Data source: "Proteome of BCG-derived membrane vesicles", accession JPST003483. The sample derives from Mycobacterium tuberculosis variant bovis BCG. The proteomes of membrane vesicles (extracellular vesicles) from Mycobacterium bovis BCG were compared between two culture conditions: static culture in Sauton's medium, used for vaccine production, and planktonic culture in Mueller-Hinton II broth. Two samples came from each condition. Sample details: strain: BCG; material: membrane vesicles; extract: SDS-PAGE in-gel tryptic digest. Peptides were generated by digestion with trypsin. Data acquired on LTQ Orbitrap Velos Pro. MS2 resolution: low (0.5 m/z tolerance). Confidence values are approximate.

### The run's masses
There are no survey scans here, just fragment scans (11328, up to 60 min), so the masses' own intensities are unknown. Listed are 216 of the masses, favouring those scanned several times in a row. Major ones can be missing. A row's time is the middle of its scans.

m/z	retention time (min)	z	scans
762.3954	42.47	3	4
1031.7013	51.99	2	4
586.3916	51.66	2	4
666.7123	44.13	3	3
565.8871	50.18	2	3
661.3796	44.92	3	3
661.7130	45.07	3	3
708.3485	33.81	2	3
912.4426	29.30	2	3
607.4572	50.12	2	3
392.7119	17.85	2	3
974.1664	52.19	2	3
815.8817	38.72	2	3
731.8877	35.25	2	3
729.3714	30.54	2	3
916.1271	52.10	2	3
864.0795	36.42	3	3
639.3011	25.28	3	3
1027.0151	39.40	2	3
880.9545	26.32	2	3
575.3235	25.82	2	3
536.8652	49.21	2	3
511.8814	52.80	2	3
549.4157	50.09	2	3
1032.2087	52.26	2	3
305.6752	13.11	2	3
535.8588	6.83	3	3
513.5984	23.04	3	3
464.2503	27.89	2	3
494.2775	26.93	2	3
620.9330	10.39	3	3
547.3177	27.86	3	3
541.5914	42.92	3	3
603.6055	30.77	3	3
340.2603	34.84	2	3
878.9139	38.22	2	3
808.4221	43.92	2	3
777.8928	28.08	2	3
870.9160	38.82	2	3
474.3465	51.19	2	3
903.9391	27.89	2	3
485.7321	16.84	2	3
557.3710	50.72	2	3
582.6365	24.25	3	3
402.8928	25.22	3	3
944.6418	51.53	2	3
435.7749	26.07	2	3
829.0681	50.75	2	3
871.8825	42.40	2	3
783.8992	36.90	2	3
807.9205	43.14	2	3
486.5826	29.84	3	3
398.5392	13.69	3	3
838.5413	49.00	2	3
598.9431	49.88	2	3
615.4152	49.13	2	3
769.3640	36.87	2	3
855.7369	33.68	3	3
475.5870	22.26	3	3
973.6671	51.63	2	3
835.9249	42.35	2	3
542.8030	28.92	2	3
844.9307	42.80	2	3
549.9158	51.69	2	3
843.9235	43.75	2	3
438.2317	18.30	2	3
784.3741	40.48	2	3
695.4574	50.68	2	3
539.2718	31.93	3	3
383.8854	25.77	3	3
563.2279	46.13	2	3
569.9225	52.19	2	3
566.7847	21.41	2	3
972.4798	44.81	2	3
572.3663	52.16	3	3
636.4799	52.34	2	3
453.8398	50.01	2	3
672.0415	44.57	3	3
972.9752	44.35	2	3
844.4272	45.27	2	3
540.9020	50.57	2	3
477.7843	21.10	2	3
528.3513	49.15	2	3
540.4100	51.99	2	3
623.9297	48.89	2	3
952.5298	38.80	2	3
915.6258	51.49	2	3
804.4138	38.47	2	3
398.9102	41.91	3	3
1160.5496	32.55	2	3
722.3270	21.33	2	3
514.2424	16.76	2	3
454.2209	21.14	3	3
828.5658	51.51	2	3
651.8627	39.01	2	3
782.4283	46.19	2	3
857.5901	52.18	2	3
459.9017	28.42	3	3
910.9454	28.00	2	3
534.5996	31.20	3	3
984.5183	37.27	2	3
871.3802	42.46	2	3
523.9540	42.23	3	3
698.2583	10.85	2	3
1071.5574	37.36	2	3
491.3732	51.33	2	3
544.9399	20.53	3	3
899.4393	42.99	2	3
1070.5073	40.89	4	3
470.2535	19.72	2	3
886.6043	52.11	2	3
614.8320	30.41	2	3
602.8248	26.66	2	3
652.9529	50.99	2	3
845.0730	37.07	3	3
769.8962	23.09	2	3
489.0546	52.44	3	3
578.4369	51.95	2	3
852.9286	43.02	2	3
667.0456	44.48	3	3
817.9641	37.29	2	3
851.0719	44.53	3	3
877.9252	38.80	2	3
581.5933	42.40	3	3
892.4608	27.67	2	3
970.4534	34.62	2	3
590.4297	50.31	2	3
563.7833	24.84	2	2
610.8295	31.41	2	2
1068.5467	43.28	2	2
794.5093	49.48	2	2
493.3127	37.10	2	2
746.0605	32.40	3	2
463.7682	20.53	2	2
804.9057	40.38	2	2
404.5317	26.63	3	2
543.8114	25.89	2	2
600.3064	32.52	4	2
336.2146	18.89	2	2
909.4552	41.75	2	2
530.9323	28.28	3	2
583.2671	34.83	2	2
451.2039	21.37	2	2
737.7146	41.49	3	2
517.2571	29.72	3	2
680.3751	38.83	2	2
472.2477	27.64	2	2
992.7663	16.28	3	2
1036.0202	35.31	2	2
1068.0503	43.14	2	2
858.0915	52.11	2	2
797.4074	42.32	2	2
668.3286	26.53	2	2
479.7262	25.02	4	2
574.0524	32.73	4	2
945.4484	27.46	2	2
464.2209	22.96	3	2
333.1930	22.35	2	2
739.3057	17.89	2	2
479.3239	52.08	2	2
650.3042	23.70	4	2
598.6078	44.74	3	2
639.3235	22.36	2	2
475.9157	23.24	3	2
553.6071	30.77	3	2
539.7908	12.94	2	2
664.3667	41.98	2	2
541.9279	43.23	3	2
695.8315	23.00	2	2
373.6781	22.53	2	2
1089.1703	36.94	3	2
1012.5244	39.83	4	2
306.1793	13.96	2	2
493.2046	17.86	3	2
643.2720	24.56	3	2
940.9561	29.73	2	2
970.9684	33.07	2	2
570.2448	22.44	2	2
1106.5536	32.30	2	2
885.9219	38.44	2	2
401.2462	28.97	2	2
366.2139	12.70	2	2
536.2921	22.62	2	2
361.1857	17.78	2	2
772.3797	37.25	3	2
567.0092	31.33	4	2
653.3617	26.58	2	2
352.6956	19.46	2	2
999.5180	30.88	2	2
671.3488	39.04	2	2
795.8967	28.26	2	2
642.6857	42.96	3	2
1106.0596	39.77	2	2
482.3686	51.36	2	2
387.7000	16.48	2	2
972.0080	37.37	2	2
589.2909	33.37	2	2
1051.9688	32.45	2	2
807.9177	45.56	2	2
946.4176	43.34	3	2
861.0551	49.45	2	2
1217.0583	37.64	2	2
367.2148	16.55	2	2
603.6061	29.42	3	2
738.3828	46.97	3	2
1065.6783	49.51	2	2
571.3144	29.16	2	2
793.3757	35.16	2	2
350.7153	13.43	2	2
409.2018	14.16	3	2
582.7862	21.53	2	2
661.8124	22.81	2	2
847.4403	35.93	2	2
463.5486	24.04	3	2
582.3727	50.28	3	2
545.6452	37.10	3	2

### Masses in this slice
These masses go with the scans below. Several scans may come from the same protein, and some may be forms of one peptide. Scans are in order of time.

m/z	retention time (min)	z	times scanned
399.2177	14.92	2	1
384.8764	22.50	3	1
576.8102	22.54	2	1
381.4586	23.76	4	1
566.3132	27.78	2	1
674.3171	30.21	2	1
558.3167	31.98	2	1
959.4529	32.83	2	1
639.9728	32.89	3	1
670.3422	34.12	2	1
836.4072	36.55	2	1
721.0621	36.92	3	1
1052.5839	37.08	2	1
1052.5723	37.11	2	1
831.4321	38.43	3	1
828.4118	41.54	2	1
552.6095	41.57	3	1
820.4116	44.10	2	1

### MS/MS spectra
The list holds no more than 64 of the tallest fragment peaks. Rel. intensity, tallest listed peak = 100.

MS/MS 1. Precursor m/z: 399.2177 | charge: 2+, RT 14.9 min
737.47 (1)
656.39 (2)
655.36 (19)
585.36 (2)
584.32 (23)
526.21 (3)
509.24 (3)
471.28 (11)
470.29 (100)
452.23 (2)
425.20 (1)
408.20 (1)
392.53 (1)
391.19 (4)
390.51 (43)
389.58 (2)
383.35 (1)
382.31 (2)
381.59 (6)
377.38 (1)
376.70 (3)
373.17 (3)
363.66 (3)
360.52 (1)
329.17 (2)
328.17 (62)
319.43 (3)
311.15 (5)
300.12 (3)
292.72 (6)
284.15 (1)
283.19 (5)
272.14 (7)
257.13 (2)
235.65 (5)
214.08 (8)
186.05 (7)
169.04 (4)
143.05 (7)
Top candidate: AAANPTPR [99%]
What each peak is:
143.05 → b2
186.05 → a3
214.08 → b3
235.65 → y4^2
272.14 → y2
292.72 → y5^2
300.12 → a4
311.15 → b4-NH3
328.17 → b4
363.66 → y7^2
373.17 → y3
390.51 → parent-H2O^2
408.20 → b5-NH3
425.20 → b5
452.23 → y4-H2O
470.29 → y4
471.28 → y4 13C
509.24 → b6-NH3
526.21 → b6
584.32 → y5
585.36 → y5 13C
655.36 → y6
656.39 → y6 13C

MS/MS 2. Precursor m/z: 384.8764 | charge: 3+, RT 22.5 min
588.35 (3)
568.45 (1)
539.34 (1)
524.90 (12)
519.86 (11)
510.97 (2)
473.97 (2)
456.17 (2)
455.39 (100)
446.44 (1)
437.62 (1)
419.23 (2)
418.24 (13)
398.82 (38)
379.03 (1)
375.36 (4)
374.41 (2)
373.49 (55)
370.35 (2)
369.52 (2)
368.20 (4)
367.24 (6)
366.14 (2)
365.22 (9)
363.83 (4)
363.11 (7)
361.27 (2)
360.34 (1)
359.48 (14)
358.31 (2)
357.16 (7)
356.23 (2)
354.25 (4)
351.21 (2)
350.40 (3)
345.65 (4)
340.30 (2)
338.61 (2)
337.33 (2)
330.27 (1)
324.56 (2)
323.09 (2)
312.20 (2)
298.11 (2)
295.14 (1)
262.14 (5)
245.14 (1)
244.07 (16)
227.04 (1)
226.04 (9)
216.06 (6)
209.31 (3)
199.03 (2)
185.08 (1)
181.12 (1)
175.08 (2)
Top candidate: NEIAHGLGVSR [99%]
What each peak is:
175.08 → y1
216.06 → a2
226.04 → b2-H2O
244.07 → b2
262.14 → y2
357.16 → b3
358.31 → b3 13C
359.48 → b7-H2O^2 or b7-NH3^2
363.11 → y7^2
398.82 → y8^2
418.24 → y4
419.23 → y4 13C
455.39 → y9^2
519.86 → y10^2
588.35 → y6

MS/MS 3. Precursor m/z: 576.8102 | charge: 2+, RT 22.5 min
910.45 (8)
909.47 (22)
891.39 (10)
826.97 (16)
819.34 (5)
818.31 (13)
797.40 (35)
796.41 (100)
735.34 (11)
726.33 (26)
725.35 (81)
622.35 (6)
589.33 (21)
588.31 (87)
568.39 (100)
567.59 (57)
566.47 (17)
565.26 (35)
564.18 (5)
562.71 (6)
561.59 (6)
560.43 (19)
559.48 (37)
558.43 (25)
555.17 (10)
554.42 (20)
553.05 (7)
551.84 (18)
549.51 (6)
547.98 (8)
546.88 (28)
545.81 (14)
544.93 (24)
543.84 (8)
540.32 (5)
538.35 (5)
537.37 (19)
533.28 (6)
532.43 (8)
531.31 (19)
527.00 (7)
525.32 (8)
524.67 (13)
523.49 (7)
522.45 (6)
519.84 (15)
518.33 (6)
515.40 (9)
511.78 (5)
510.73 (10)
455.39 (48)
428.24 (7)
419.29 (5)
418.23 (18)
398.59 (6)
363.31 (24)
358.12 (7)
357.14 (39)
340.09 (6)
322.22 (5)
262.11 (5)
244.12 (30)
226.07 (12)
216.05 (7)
Same neutral mass as scan 2, in a different charge state and at about the same time. Shared peaks include scan 2's b2, b3, y2, y4, y6, y7^2, y9^2 and y10^2.
Top candidate: NEIAHGLGVSR [99%]
What each peak is:
216.05 → a2
226.07 → b2-H2O
244.12 → b2
262.11 → y2
340.09 → b3-NH3
357.14 → b3
358.12 → b3 13C
363.31 → y7^2
418.23 → y4
419.29 → y4 13C
428.24 → b4
455.39 → y9^2
519.84 → y10^2
531.31 → y5
532.43 → y5 13C
565.26 → b5
567.59 → parent-H2O^2
588.31 → y6
589.33 → y6 13C
622.35 → b6
725.35 → y7
726.33 → y7 13C
735.34 → b7
796.41 → y8
797.40 → y8 13C
891.39 → b9
909.47 → y9
910.45 → y9 13C

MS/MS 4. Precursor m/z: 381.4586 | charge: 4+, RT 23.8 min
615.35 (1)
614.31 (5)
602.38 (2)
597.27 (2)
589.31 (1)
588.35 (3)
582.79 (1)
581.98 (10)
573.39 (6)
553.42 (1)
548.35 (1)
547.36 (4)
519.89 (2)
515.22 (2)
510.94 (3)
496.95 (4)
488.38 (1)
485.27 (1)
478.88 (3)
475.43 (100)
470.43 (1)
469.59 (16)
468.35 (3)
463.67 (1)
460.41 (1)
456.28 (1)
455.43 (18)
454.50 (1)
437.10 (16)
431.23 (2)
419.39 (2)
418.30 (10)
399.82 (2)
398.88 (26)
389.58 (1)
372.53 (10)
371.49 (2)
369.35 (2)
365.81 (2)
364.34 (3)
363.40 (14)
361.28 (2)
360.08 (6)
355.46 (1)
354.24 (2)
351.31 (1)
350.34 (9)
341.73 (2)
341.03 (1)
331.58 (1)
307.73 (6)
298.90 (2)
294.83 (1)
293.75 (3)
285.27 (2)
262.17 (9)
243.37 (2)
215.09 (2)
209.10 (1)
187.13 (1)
Against scan 2, this peptide measures about 370.20 Da heavier. Recurring here: scan 2's y2, y4, y6, y7^2, y8^2 and y9^2. Shifted by that mass: scan 2's b2 to 614.31 (b5 here).
Top candidate: VDRNEIAHGLGVSR [99%]
What each peak is:
215.09 → b2
262.17 → y2
307.73 → b5^2
363.40 → y7^2
398.88 → y8^2
418.30 → y4
419.39 → y4 13C
437.10 → y12^3
455.43 → y9^2
475.43 → y13^3
496.95 → b9^2
581.98 → b11^2
588.35 → y6
589.31 → y6 13C
614.31 → b5
615.35 → b5 13C

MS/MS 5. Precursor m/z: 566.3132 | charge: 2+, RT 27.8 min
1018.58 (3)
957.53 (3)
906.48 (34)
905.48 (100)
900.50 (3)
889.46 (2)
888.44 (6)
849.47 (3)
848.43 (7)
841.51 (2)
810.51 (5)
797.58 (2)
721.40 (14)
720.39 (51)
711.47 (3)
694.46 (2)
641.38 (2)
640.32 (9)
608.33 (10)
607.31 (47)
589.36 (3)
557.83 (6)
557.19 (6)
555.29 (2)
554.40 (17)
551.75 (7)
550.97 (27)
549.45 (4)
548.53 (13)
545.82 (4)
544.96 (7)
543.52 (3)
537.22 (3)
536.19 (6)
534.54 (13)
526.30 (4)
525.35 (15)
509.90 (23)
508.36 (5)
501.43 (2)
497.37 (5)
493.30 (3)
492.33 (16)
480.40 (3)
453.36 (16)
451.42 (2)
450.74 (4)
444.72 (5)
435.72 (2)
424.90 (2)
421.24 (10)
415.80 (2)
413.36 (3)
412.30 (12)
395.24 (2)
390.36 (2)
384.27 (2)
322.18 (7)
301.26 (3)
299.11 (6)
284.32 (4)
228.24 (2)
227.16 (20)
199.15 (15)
Top candidate: ILGQLDAVM[+15.9949]R [99%]
What each peak is:
199.15 → a2
227.16 → b2
284.32 → b3
322.18 → y2
384.27 → a4
395.24 → b4-NH3
412.30 → b4
413.36 → b4 13C
421.24 → y3
424.90 → y7^2
453.36 → y8^2
492.33 → y4
493.30 → y4 13C
497.37 → a5
508.36 → b5-NH3
509.90 → y9^2
525.35 → b5
526.30 → b5 13C
589.36 → y5-H2O
607.31 → y5
608.33 → y5 13C
640.32 → b6
641.38 → b6 13C
711.47 → b7
720.39 → y6
721.40 → y6 13C
810.51 → b8
848.43 → y7
849.47 → y7 13C
888.44 → y8-NH3
889.46 → y8-NH3 13C
905.48 → y8
906.48 → y8 13C
957.53 → b9
1018.58 → y9

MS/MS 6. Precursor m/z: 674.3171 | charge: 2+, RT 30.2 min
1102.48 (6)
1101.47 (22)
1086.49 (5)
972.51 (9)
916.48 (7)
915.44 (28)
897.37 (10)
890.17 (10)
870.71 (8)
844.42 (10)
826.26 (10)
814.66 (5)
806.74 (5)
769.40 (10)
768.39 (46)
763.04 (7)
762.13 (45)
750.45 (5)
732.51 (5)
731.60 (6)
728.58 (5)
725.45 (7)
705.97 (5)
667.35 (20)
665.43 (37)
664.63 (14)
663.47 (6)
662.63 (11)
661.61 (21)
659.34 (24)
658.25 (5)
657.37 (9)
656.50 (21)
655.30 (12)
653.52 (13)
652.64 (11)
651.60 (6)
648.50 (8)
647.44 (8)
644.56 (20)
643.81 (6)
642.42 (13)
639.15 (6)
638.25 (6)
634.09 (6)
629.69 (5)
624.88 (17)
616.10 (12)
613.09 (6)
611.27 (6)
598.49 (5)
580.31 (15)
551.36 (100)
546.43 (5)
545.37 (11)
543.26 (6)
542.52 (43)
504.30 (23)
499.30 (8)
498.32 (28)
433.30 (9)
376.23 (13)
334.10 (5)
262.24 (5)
Top candidate: VFWM[+15.9949]TYQNSR [90%]
What each peak is:
262.24 → y2
334.10 → y5^2
376.23 → y3
433.30 → b3
504.30 → y4
542.52 → y8-H2O^2
551.36 → y8^2
580.31 → b4
624.88 → y9^2
665.43 → parent-H2O^2
667.35 → y5
750.45 → y6-H2O
768.39 → y6
769.40 → y6 13C
844.42 → b6
897.37 → y7-H2O
915.44 → y7
916.48 → y7 13C
972.51 → b7
1086.49 → b8
1101.47 → y8
1102.48 → y8 13C

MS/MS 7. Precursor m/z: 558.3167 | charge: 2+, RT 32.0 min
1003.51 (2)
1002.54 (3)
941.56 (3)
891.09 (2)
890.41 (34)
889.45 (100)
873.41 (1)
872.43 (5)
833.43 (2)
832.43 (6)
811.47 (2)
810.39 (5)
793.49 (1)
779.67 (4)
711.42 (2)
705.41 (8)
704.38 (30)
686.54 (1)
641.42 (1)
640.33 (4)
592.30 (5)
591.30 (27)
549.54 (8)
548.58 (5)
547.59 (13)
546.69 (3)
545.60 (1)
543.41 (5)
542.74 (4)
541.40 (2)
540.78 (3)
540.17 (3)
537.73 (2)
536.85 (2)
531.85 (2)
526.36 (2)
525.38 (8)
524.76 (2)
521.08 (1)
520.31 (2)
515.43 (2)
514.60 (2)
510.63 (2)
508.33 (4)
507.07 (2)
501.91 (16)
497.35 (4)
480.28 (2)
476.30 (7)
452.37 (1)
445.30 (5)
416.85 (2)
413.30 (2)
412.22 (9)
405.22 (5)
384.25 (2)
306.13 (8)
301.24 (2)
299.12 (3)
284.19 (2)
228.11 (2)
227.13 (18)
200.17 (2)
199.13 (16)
Against scan 5, the neutral mass is about 15.99 Da lighter. Recurring here: scan 5's b2, b3, b4, b5, b6, b7 and b8. Moved by the same mass: that scan's b9 to 941.56, y2 to 306.13, y3 to 405.22, y4 to 476.30, y5 to 591.30.
Top candidate: ILGQLDAVMR [99%]
What each peak is:
199.13 → a2
227.13 → b2
284.19 → b3
306.13 → y2
405.22 → y3
412.22 → b4
413.30 → b4 13C
445.30 → y8^2
476.30 → y4
497.35 → a5
501.91 → y9^2
508.33 → b5-NH3
525.38 → b5
526.36 → b5 13C
549.54 → parent-H2O^2
591.30 → y5
592.30 → y5 13C
640.33 → b6
641.42 → b6 13C
704.38 → y6
705.41 → y6 13C
711.42 → b7
810.39 → b8
811.47 → b8 13C
832.43 → y7
833.43 → y7 13C
872.43 → y8-NH3
873.41 → y8-NH3 13C
889.45 → y8
890.41 → y8 13C
941.56 → b9
1002.54 → y9
1003.51 → y9 13C

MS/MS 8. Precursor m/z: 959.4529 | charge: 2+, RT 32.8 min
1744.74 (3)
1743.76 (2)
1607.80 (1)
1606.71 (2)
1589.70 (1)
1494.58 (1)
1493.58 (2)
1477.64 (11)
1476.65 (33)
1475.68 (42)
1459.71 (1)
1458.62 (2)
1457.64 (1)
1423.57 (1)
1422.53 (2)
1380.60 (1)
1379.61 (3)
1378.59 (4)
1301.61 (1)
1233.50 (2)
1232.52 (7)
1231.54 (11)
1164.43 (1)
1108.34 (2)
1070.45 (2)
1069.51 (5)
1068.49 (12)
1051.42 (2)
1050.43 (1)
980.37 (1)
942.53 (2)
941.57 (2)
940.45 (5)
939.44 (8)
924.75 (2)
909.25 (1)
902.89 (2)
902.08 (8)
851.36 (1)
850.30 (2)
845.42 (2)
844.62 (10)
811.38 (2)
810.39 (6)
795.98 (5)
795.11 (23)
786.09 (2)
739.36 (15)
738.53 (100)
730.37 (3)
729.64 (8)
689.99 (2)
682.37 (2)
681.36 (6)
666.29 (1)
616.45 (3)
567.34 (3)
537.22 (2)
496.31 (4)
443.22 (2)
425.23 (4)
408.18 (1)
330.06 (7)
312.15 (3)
Top candidate: DDVLPFYEEENAAIHR [99%]
What each peak is:
330.06 → b3
443.22 → b4
496.31 → y4
567.34 → y5
616.45 → y10^2
681.36 → y6
682.37 → y6 13C
738.53 → y12^2
795.11 → y13^2
810.39 → y7
811.38 → y7 13C
844.62 → y14^2
850.30 → b7
851.36 → b7 13C
902.08 → y15^2
939.44 → y8
940.45 → y8 13C
1050.43 → y9-H2O
1051.42 → y9-NH3
1068.49 → y9
1069.51 → y9 13C
1231.54 → y10
1232.52 → y10 13C
1378.59 → y11
1379.61 → y11 13C
1422.53 → b12
1423.57 → b12 13C
1457.64 → y12-H2O
1458.62 → y12-NH3
1459.71 → y12-NH3 13C
1475.68 → y12
1476.65 → y12 13C
1493.58 → b13
1494.58 → b13 13C
1589.70 → b14-NH3
1606.71 → b14
1607.80 → b14 13C
1743.76 → b15
1744.74 → b15 13C

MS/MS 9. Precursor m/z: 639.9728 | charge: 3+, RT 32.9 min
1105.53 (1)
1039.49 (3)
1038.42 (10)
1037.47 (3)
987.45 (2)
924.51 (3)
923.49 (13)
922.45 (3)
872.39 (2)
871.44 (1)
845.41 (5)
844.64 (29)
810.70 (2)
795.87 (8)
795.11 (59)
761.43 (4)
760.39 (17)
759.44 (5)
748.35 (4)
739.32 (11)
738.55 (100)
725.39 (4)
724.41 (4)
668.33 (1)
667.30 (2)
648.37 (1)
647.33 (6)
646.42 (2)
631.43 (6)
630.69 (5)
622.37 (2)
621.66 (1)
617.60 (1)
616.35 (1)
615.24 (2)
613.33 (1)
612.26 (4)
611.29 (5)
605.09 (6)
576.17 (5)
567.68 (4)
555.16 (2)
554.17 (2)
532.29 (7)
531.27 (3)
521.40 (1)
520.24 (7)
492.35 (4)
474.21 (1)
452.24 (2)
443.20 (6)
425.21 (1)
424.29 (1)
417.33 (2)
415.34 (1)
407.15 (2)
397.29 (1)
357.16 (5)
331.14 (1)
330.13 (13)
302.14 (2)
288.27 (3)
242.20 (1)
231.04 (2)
The same neutral mass as scan 8, at another charge and at about the same time. The peaks in common include scan 8's b3, b4, y12^2, y13^2 and y14^2.
Top candidate: DDVLPFYEEENAAIHR [99%]
What each peak is:
231.04 → b2
302.14 → a3
330.13 → b3
443.20 → b4
738.55 → y12^2
795.11 → y13^2
844.64 → y14^2

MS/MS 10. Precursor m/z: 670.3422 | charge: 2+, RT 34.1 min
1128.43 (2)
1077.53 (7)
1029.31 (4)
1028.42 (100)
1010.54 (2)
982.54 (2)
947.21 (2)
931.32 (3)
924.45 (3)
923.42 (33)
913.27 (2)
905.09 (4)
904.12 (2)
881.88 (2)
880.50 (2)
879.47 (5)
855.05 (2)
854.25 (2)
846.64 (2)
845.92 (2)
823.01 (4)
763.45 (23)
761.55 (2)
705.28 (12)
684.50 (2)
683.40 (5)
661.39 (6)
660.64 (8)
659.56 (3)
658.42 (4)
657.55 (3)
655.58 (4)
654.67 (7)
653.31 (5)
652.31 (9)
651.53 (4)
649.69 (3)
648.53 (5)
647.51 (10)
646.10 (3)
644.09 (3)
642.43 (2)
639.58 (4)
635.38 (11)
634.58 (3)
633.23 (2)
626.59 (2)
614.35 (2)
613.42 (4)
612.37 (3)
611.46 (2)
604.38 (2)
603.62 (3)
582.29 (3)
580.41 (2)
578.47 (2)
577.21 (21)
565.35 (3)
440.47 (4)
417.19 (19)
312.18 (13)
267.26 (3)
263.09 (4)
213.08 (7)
Top candidate: VLVPPEGAC[+57.0215]PGPF [99%]
What each peak is:
213.08 → b2
263.09 → y2
312.18 → b3
417.19 → y4
577.21 → y5
635.38 → b6
661.39 → parent-H2O^2
705.28 → y7
763.45 → b8
923.42 → b9
924.45 → b9 13C
931.32 → y9
1028.42 → y10
1029.31 → y10 13C
1077.53 → b11

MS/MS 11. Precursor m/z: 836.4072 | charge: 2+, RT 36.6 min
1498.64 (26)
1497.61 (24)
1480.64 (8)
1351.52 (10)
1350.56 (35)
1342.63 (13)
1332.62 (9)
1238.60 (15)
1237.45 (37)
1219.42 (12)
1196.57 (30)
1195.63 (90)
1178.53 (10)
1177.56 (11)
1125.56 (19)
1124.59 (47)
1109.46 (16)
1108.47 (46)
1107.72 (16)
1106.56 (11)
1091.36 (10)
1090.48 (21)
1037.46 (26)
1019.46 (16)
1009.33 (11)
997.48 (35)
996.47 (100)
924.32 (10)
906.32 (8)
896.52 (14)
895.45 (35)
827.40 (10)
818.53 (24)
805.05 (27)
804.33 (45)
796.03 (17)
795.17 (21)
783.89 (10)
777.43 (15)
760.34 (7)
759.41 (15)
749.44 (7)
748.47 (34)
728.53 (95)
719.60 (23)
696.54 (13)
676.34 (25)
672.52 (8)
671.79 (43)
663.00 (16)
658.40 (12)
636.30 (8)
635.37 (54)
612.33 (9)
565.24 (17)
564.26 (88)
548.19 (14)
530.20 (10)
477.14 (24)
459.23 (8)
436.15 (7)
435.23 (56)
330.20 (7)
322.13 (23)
Top candidate: SELM[+15.9949]AQTM[+15.9949]LAELFR [99%]
What each peak is:
322.13 → y2
330.20 → b3
435.23 → y3
436.15 → y3 13C
459.23 → b4-H2O
477.14 → b4
530.20 → b5-H2O
548.19 → b5
564.26 → y4
565.24 → y4 13C
635.37 → y5
636.30 → y5 13C
658.40 → b6-H2O
671.79 → y11^2
676.34 → b6
728.53 → y12^2
748.47 → y6
749.44 → y6 13C
777.43 → b7
827.40 → parent-H2O^2
895.45 → y7
896.52 → y7 13C
906.32 → b8-H2O
924.32 → b8
996.47 → y8
997.48 → y8 13C
1019.46 → b9-H2O
1037.46 → b9
1090.48 → b10-H2O
1091.36 → b10-H2O 13C
1106.56 → y9-H2O
1108.47 → b10
1109.46 → b10 13C
1124.59 → y9
1125.56 → y9 13C
1177.56 → y10-H2O
1195.63 → y10
1196.57 → y10 13C
1219.42 → b11-H2O
1237.45 → b11
1238.60 → b11 13C
1332.62 → b12-H2O
1342.63 → y11
1350.56 → b12
1351.52 → b12 13C
1480.64 → b13-NH3
1497.61 → b13
1498.64 → b13 13C

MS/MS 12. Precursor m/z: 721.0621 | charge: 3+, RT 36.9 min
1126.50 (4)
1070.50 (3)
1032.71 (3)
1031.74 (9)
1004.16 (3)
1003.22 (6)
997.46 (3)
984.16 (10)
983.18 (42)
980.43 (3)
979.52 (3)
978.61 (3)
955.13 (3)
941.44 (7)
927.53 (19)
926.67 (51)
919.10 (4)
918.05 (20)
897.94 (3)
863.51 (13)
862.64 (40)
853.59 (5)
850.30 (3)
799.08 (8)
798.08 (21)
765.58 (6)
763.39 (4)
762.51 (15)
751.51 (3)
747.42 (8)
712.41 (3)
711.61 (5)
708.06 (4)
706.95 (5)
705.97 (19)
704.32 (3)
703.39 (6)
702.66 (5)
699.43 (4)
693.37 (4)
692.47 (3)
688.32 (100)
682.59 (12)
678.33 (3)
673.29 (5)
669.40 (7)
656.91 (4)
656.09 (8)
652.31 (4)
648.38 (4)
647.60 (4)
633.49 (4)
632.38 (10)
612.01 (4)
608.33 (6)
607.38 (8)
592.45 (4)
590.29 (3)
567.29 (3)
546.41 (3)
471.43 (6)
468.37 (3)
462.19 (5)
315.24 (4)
Top candidate: VPIQEALVQLEH[+57.0215]DGIVSTR [75%]; else something else [25%]
What each peak is:
462.19 → y4
567.29 → b5
592.45 → y10^2
632.38 → y6
633.49 → y6 13C
688.32 → y18^3
705.97 → y12^2
747.42 → y7
751.51 → b7
762.51 → y13^2
765.58 → b13^2
798.08 → y14^2
862.64 → y15^2
926.67 → y16^2
941.44 → y8
978.61 → b9
983.18 → y17^2
1031.74 → y18^2
1070.50 → y9

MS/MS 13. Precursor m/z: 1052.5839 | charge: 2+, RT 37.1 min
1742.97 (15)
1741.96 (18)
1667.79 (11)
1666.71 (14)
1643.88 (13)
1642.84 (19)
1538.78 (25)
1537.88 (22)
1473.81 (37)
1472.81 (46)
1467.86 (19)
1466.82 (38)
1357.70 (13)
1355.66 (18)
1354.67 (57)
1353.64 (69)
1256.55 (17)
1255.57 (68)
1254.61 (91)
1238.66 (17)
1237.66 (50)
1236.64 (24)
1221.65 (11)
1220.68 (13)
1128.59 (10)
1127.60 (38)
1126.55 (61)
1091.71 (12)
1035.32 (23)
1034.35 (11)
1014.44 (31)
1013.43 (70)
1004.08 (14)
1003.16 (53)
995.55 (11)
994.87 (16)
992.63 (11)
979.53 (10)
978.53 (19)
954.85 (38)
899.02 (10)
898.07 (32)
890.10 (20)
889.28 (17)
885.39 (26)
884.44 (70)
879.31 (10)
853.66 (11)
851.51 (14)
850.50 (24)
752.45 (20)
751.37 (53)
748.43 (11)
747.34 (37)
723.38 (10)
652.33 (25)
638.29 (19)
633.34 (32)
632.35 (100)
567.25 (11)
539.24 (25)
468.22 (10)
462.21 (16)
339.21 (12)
Top candidate: VPIQEALVQLEHDGIVSTR [90%]
What each peak is:
462.21 → y4
539.24 → a5
567.25 → b5
632.35 → y6
633.34 → y6 13C
638.29 → b6
723.38 → a7
747.34 → y7
748.43 → y7 13C
751.37 → b7
752.45 → b7 13C
850.50 → b8
851.51 → b8 13C
884.44 → y8
885.39 → y8 13C
898.07 → y16^2
954.85 → y17^2
978.53 → b9
979.53 → b9 13C
995.55 → y9-H2O
1003.16 → y18^2
1013.43 → y9
1014.44 → y9 13C
1091.71 → b10
1126.55 → y10
1127.60 → y10 13C
1220.68 → b11
1221.65 → b11 13C
1236.64 → y11-H2O
1254.61 → y11
1255.57 → y11 13C
1353.64 → y12
1354.67 → y12 13C
1357.70 → b12
1466.82 → y13
1467.86 → y13 13C
1472.81 → b13
1473.81 → b13 13C
1537.88 → y14
1538.78 → y14 13C
1642.84 → b15
1643.88 → b15 13C
1666.71 → y15
1667.79 → y15 13C
1741.96 → b16
1742.97 → b16 13C

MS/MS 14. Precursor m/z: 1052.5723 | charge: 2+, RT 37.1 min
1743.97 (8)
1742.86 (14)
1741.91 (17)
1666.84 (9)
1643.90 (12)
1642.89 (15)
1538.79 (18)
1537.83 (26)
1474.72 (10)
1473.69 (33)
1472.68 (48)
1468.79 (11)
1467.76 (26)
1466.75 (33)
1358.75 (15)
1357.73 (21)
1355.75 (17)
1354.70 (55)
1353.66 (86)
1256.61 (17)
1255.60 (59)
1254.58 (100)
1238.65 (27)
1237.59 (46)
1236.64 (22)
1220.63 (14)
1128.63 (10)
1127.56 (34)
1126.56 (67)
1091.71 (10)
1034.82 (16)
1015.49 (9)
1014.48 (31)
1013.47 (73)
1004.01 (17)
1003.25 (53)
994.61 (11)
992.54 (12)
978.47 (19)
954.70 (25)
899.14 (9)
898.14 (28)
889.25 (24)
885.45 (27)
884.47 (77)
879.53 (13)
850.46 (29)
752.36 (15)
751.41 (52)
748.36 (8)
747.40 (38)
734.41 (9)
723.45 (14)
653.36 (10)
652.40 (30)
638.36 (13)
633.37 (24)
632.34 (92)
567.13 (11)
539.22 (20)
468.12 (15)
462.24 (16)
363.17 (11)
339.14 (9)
Same precursor as scan 13 and at about the same time. Shared peaks include scan 13's y11, y12, y13, y14, y15, y16^2, y17^2 and y18^2.
Top candidate: VPIQEALVQLEHDGIVSTR [99%]
What each peak is:
363.17 → y3
462.24 → y4
539.22 → a5
632.34 → y6
633.37 → y6 13C
638.36 → b6
723.45 → a7
734.41 → b7-NH3
747.40 → y7
748.36 → y7 13C
751.41 → b7
752.36 → b7 13C
850.46 → b8
884.47 → y8
885.45 → y8 13C
898.14 → y16^2
954.70 → y17^2
978.47 → b9
1003.25 → y18^2
1013.47 → y9
1014.48 → y9 13C
1091.71 → b10
1126.56 → y10
1127.56 → y10 13C
1220.63 → b11
1236.64 → y11-H2O
1237.59 → y11-NH3
1238.65 → y11-NH3 13C
1254.58 → y11
1255.60 → y11 13C
1353.66 → y12
1354.70 → y12 13C
1357.73 → b12
1358.75 → b12 13C
1466.75 → y13
1467.76 → y13 13C
1472.68 → b13
1473.69 → b13 13C
1537.83 → y14
1538.79 → y14 13C
1642.89 → b15
1643.90 → b15 13C
1666.84 → y15
1741.91 → b16
1742.86 → b16 13C

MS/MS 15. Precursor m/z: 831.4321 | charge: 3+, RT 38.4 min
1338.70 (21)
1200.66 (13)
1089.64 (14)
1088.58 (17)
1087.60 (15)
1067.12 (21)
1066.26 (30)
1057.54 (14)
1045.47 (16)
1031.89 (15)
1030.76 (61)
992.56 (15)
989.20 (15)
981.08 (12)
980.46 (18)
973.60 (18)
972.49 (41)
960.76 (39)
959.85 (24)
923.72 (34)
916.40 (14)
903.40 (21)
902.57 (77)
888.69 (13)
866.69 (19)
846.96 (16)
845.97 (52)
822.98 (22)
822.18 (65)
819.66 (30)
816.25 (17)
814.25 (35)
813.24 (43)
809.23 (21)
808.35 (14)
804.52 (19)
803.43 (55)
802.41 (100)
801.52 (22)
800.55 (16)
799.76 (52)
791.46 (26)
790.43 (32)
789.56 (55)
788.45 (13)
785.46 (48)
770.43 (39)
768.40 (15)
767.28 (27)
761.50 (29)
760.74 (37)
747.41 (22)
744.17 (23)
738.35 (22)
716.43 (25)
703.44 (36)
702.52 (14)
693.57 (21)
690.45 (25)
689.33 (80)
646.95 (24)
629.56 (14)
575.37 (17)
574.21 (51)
Top candidate: FDVATILEHHELDGLLN[+0.9840]GIASAR [95%]
What each peak is:
574.21 → y6
575.37 → y6 13C
646.95 → b11^2
689.33 → y7
690.45 → y7 13C
703.44 → b12^2
760.74 → b13^2
789.56 → b14^2
802.41 → y8
803.43 → y8 13C
845.97 → b15^2
902.57 → b16^2
923.72 → y17^2
972.49 → y10
973.60 → y10 13C
1030.76 → y19^2
1045.47 → b19^2
1066.26 → y20^2
1087.60 → y11
1200.66 → y12

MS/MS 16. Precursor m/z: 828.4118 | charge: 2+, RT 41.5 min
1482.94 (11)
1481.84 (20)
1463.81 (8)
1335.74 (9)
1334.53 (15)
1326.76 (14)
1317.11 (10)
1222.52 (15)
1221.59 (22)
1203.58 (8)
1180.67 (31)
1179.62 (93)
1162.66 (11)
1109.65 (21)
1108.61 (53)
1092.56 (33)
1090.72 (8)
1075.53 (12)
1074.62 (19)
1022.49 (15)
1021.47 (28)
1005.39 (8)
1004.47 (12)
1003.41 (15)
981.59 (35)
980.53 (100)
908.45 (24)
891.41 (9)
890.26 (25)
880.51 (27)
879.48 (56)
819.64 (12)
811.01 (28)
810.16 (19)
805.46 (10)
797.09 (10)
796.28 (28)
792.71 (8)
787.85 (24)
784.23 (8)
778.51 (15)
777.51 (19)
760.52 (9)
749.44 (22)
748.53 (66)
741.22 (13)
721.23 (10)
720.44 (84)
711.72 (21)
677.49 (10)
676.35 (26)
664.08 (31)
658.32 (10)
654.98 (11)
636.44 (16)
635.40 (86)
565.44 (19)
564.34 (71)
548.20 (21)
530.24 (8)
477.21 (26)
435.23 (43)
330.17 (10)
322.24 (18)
Against scan 11, the neutral mass is about 15.99 Da lighter. The peaks in common include that scan's b5, b6, b7, y2, y3, y4, y5 and y6. Shifted by that mass: that scan's b8 to 908.45, b9 to 1021.47, b10 to 1092.56, b11 to 1221.59, b12 to 1334.53.
Top candidate: SELM[+15.9949]AQTMLAELFR [99%]
What each peak is:
322.24 → y2
330.17 → b3
435.23 → y3
477.21 → b4
530.24 → b5-H2O
548.20 → b5
564.34 → y4
565.44 → y4 13C
635.40 → y5
636.44 → y5 13C
658.32 → b6-H2O
664.08 → y11^2
676.35 → b6
677.49 → b6 13C
720.44 → y12^2
748.53 → y6
749.44 → y6 13C
777.51 → b7
819.64 → parent-H2O^2
879.48 → y7
880.51 → y7 13C
908.45 → b8
980.53 → y8
981.59 → y8 13C
1003.41 → b9-H2O
1021.47 → b9
1022.49 → b9 13C
1074.62 → b10-H2O
1092.56 → b10
1108.61 → y9
1109.65 → y9 13C
1162.66 → y10-NH3
1179.62 → y10
1180.67 → y10 13C
1203.58 → b11-H2O
1221.59 → b11
1222.52 → b11 13C
1326.76 → y11
1334.53 → b12
1463.81 → b13-H2O
1481.84 → b13
1482.94 → b13 13C

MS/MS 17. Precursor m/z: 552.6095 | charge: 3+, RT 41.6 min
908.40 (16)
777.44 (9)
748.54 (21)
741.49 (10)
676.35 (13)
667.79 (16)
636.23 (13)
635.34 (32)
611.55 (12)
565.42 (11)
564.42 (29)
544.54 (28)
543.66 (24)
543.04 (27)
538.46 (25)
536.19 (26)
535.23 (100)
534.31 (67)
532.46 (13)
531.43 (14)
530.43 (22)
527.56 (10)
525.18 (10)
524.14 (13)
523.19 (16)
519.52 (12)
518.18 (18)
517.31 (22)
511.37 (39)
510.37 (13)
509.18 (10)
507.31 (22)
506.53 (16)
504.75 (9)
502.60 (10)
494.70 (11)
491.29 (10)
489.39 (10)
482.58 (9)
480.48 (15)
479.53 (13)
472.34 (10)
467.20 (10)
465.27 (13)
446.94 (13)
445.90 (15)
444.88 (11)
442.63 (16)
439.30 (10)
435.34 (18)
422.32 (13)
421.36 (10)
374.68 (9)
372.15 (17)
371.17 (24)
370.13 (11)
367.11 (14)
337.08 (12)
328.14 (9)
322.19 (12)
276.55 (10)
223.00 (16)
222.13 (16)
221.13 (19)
Same neutral mass as scan 16, in a different charge state and at about the same time. Shared peaks include scan 16's b6, b7, b8, y2, y3, y4, y5 and y6.
Top candidate: SELM[+15.9949]AQTMLAELFR [85%]; else something else [15%]
What each peak is:
322.19 → y2
435.34 → y3
511.37 → b9^2
564.42 → y4
565.42 → y4 13C
611.55 → b11^2
635.34 → y5
636.23 → y5 13C
676.35 → b6
741.49 → b13^2
748.54 → y6
777.44 → b7
908.40 → b8

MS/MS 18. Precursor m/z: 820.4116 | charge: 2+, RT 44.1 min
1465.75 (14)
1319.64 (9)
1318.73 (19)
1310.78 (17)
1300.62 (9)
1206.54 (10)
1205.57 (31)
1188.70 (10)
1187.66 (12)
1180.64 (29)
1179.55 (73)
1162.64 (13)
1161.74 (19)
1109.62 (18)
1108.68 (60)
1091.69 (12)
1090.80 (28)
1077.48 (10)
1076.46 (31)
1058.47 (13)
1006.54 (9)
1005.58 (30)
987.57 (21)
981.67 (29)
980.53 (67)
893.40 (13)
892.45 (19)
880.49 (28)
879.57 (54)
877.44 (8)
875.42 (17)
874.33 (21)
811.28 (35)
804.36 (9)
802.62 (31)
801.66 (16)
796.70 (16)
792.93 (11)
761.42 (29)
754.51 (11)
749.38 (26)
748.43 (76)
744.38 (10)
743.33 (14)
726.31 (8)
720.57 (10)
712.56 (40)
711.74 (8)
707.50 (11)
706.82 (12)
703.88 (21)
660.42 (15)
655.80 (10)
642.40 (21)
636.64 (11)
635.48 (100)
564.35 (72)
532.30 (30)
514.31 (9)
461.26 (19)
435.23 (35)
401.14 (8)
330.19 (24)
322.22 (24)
Compared with scan 17, the neutral mass is about 16.00 Da lighter. The peaks in common include scan 17's y2, y3, y4, y5 and y6. Moved by the same mass: that scan's b6 to 660.42, b7 to 761.42, b8 to 892.45.
Top candidate: SELMAQTMLAELFR [99%]
What each peak is:
322.22 → y2
330.19 → b3
435.23 → y3
461.26 → b4
514.31 → b5-H2O
532.30 → b5
564.35 → y4
635.48 → y5
636.64 → y5 13C
642.40 → b6-H2O
655.80 → y11^2
660.42 → b6
712.56 → y12^2
743.33 → b7-H2O
748.43 → y6
749.38 → y6 13C
761.42 → b7
811.28 → parent-H2O^2
874.33 → b8-H2O
879.57 → y7
880.49 → y7 13C
892.45 → b8
893.40 → b8 13C
980.53 → y8
981.67 → y8 13C
987.57 → b9-H2O
1005.58 → b9
1006.54 → b9 13C
1058.47 → b10-H2O
1076.46 → b10
1077.48 → b10 13C
1108.68 → y9
1109.62 → y9 13C
1179.55 → y10
1180.64 → y10 13C
1187.66 → b11-H2O
1188.70 → b11-H2O 13C
1205.57 → b11
1206.54 → b11 13C
1300.62 → b12-H2O
1310.78 → y11
1318.73 → b12
1319.64 → b12 13C
1465.75 → b13

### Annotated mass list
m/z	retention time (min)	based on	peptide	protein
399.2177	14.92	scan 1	AAANPTPR	Rv0043c
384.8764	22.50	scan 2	NEIAHGLGVSR	Rv0043c
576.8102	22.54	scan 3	NEIAHGLGVSR	Rv0043c
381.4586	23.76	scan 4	VDRNEIAHGLGVSR	Rv0043c
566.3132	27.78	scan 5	ILGQLDAVM[+15.9949]R	Rv0043c
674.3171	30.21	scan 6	VFWM[+15.9949]TYQNSR	Rv0043c
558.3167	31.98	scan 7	ILGQLDAVMR	Rv0043c
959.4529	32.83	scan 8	DDVLPFYEEENAAIHR	Rv0043c
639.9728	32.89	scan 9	DDVLPFYEEENAAIHR	Rv0043c
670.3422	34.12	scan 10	VLVPPEGAC[+57.0215]PGPF	Rv0043c
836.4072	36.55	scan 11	SELM[+15.9949]AQTM[+15.9949]LAELFR	Rv0043c
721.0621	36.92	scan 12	VPIQEALVQLEH[+57.0215]DGIVSTR (uncertain)	Rv0043c, if the peptide is right
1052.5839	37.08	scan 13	VPIQEALVQLEHDGIVSTR	Rv0043c
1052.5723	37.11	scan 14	VPIQEALVQLEHDGIVSTR	Rv0043c
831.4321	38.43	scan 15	FDVATILEHHELDGLLN[+0.9840]GIASAR	Rv0043c
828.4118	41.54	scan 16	SELM[+15.9949]AQTMLAELFR	Rv0043c
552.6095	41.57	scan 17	SELM[+15.9949]AQTMLAELFR	Rv0043c
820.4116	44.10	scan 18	SELMAQTMLAELFR	Rv0043c

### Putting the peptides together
- Scans 1, 2, 3, 4, 5, 6, 7, 8, 9, 10, 11, 13, 14, 15, 16, 17 and 18: 10 peptides of Uncharacterized HTH-type transcriptional regulator Rv0043c (Rv0043c, P9WMG9). These scans cover residues 32-64, 74-114, 159-184, 198-211 and 214-226 of its 244 residues. Scan 12 may belong here too.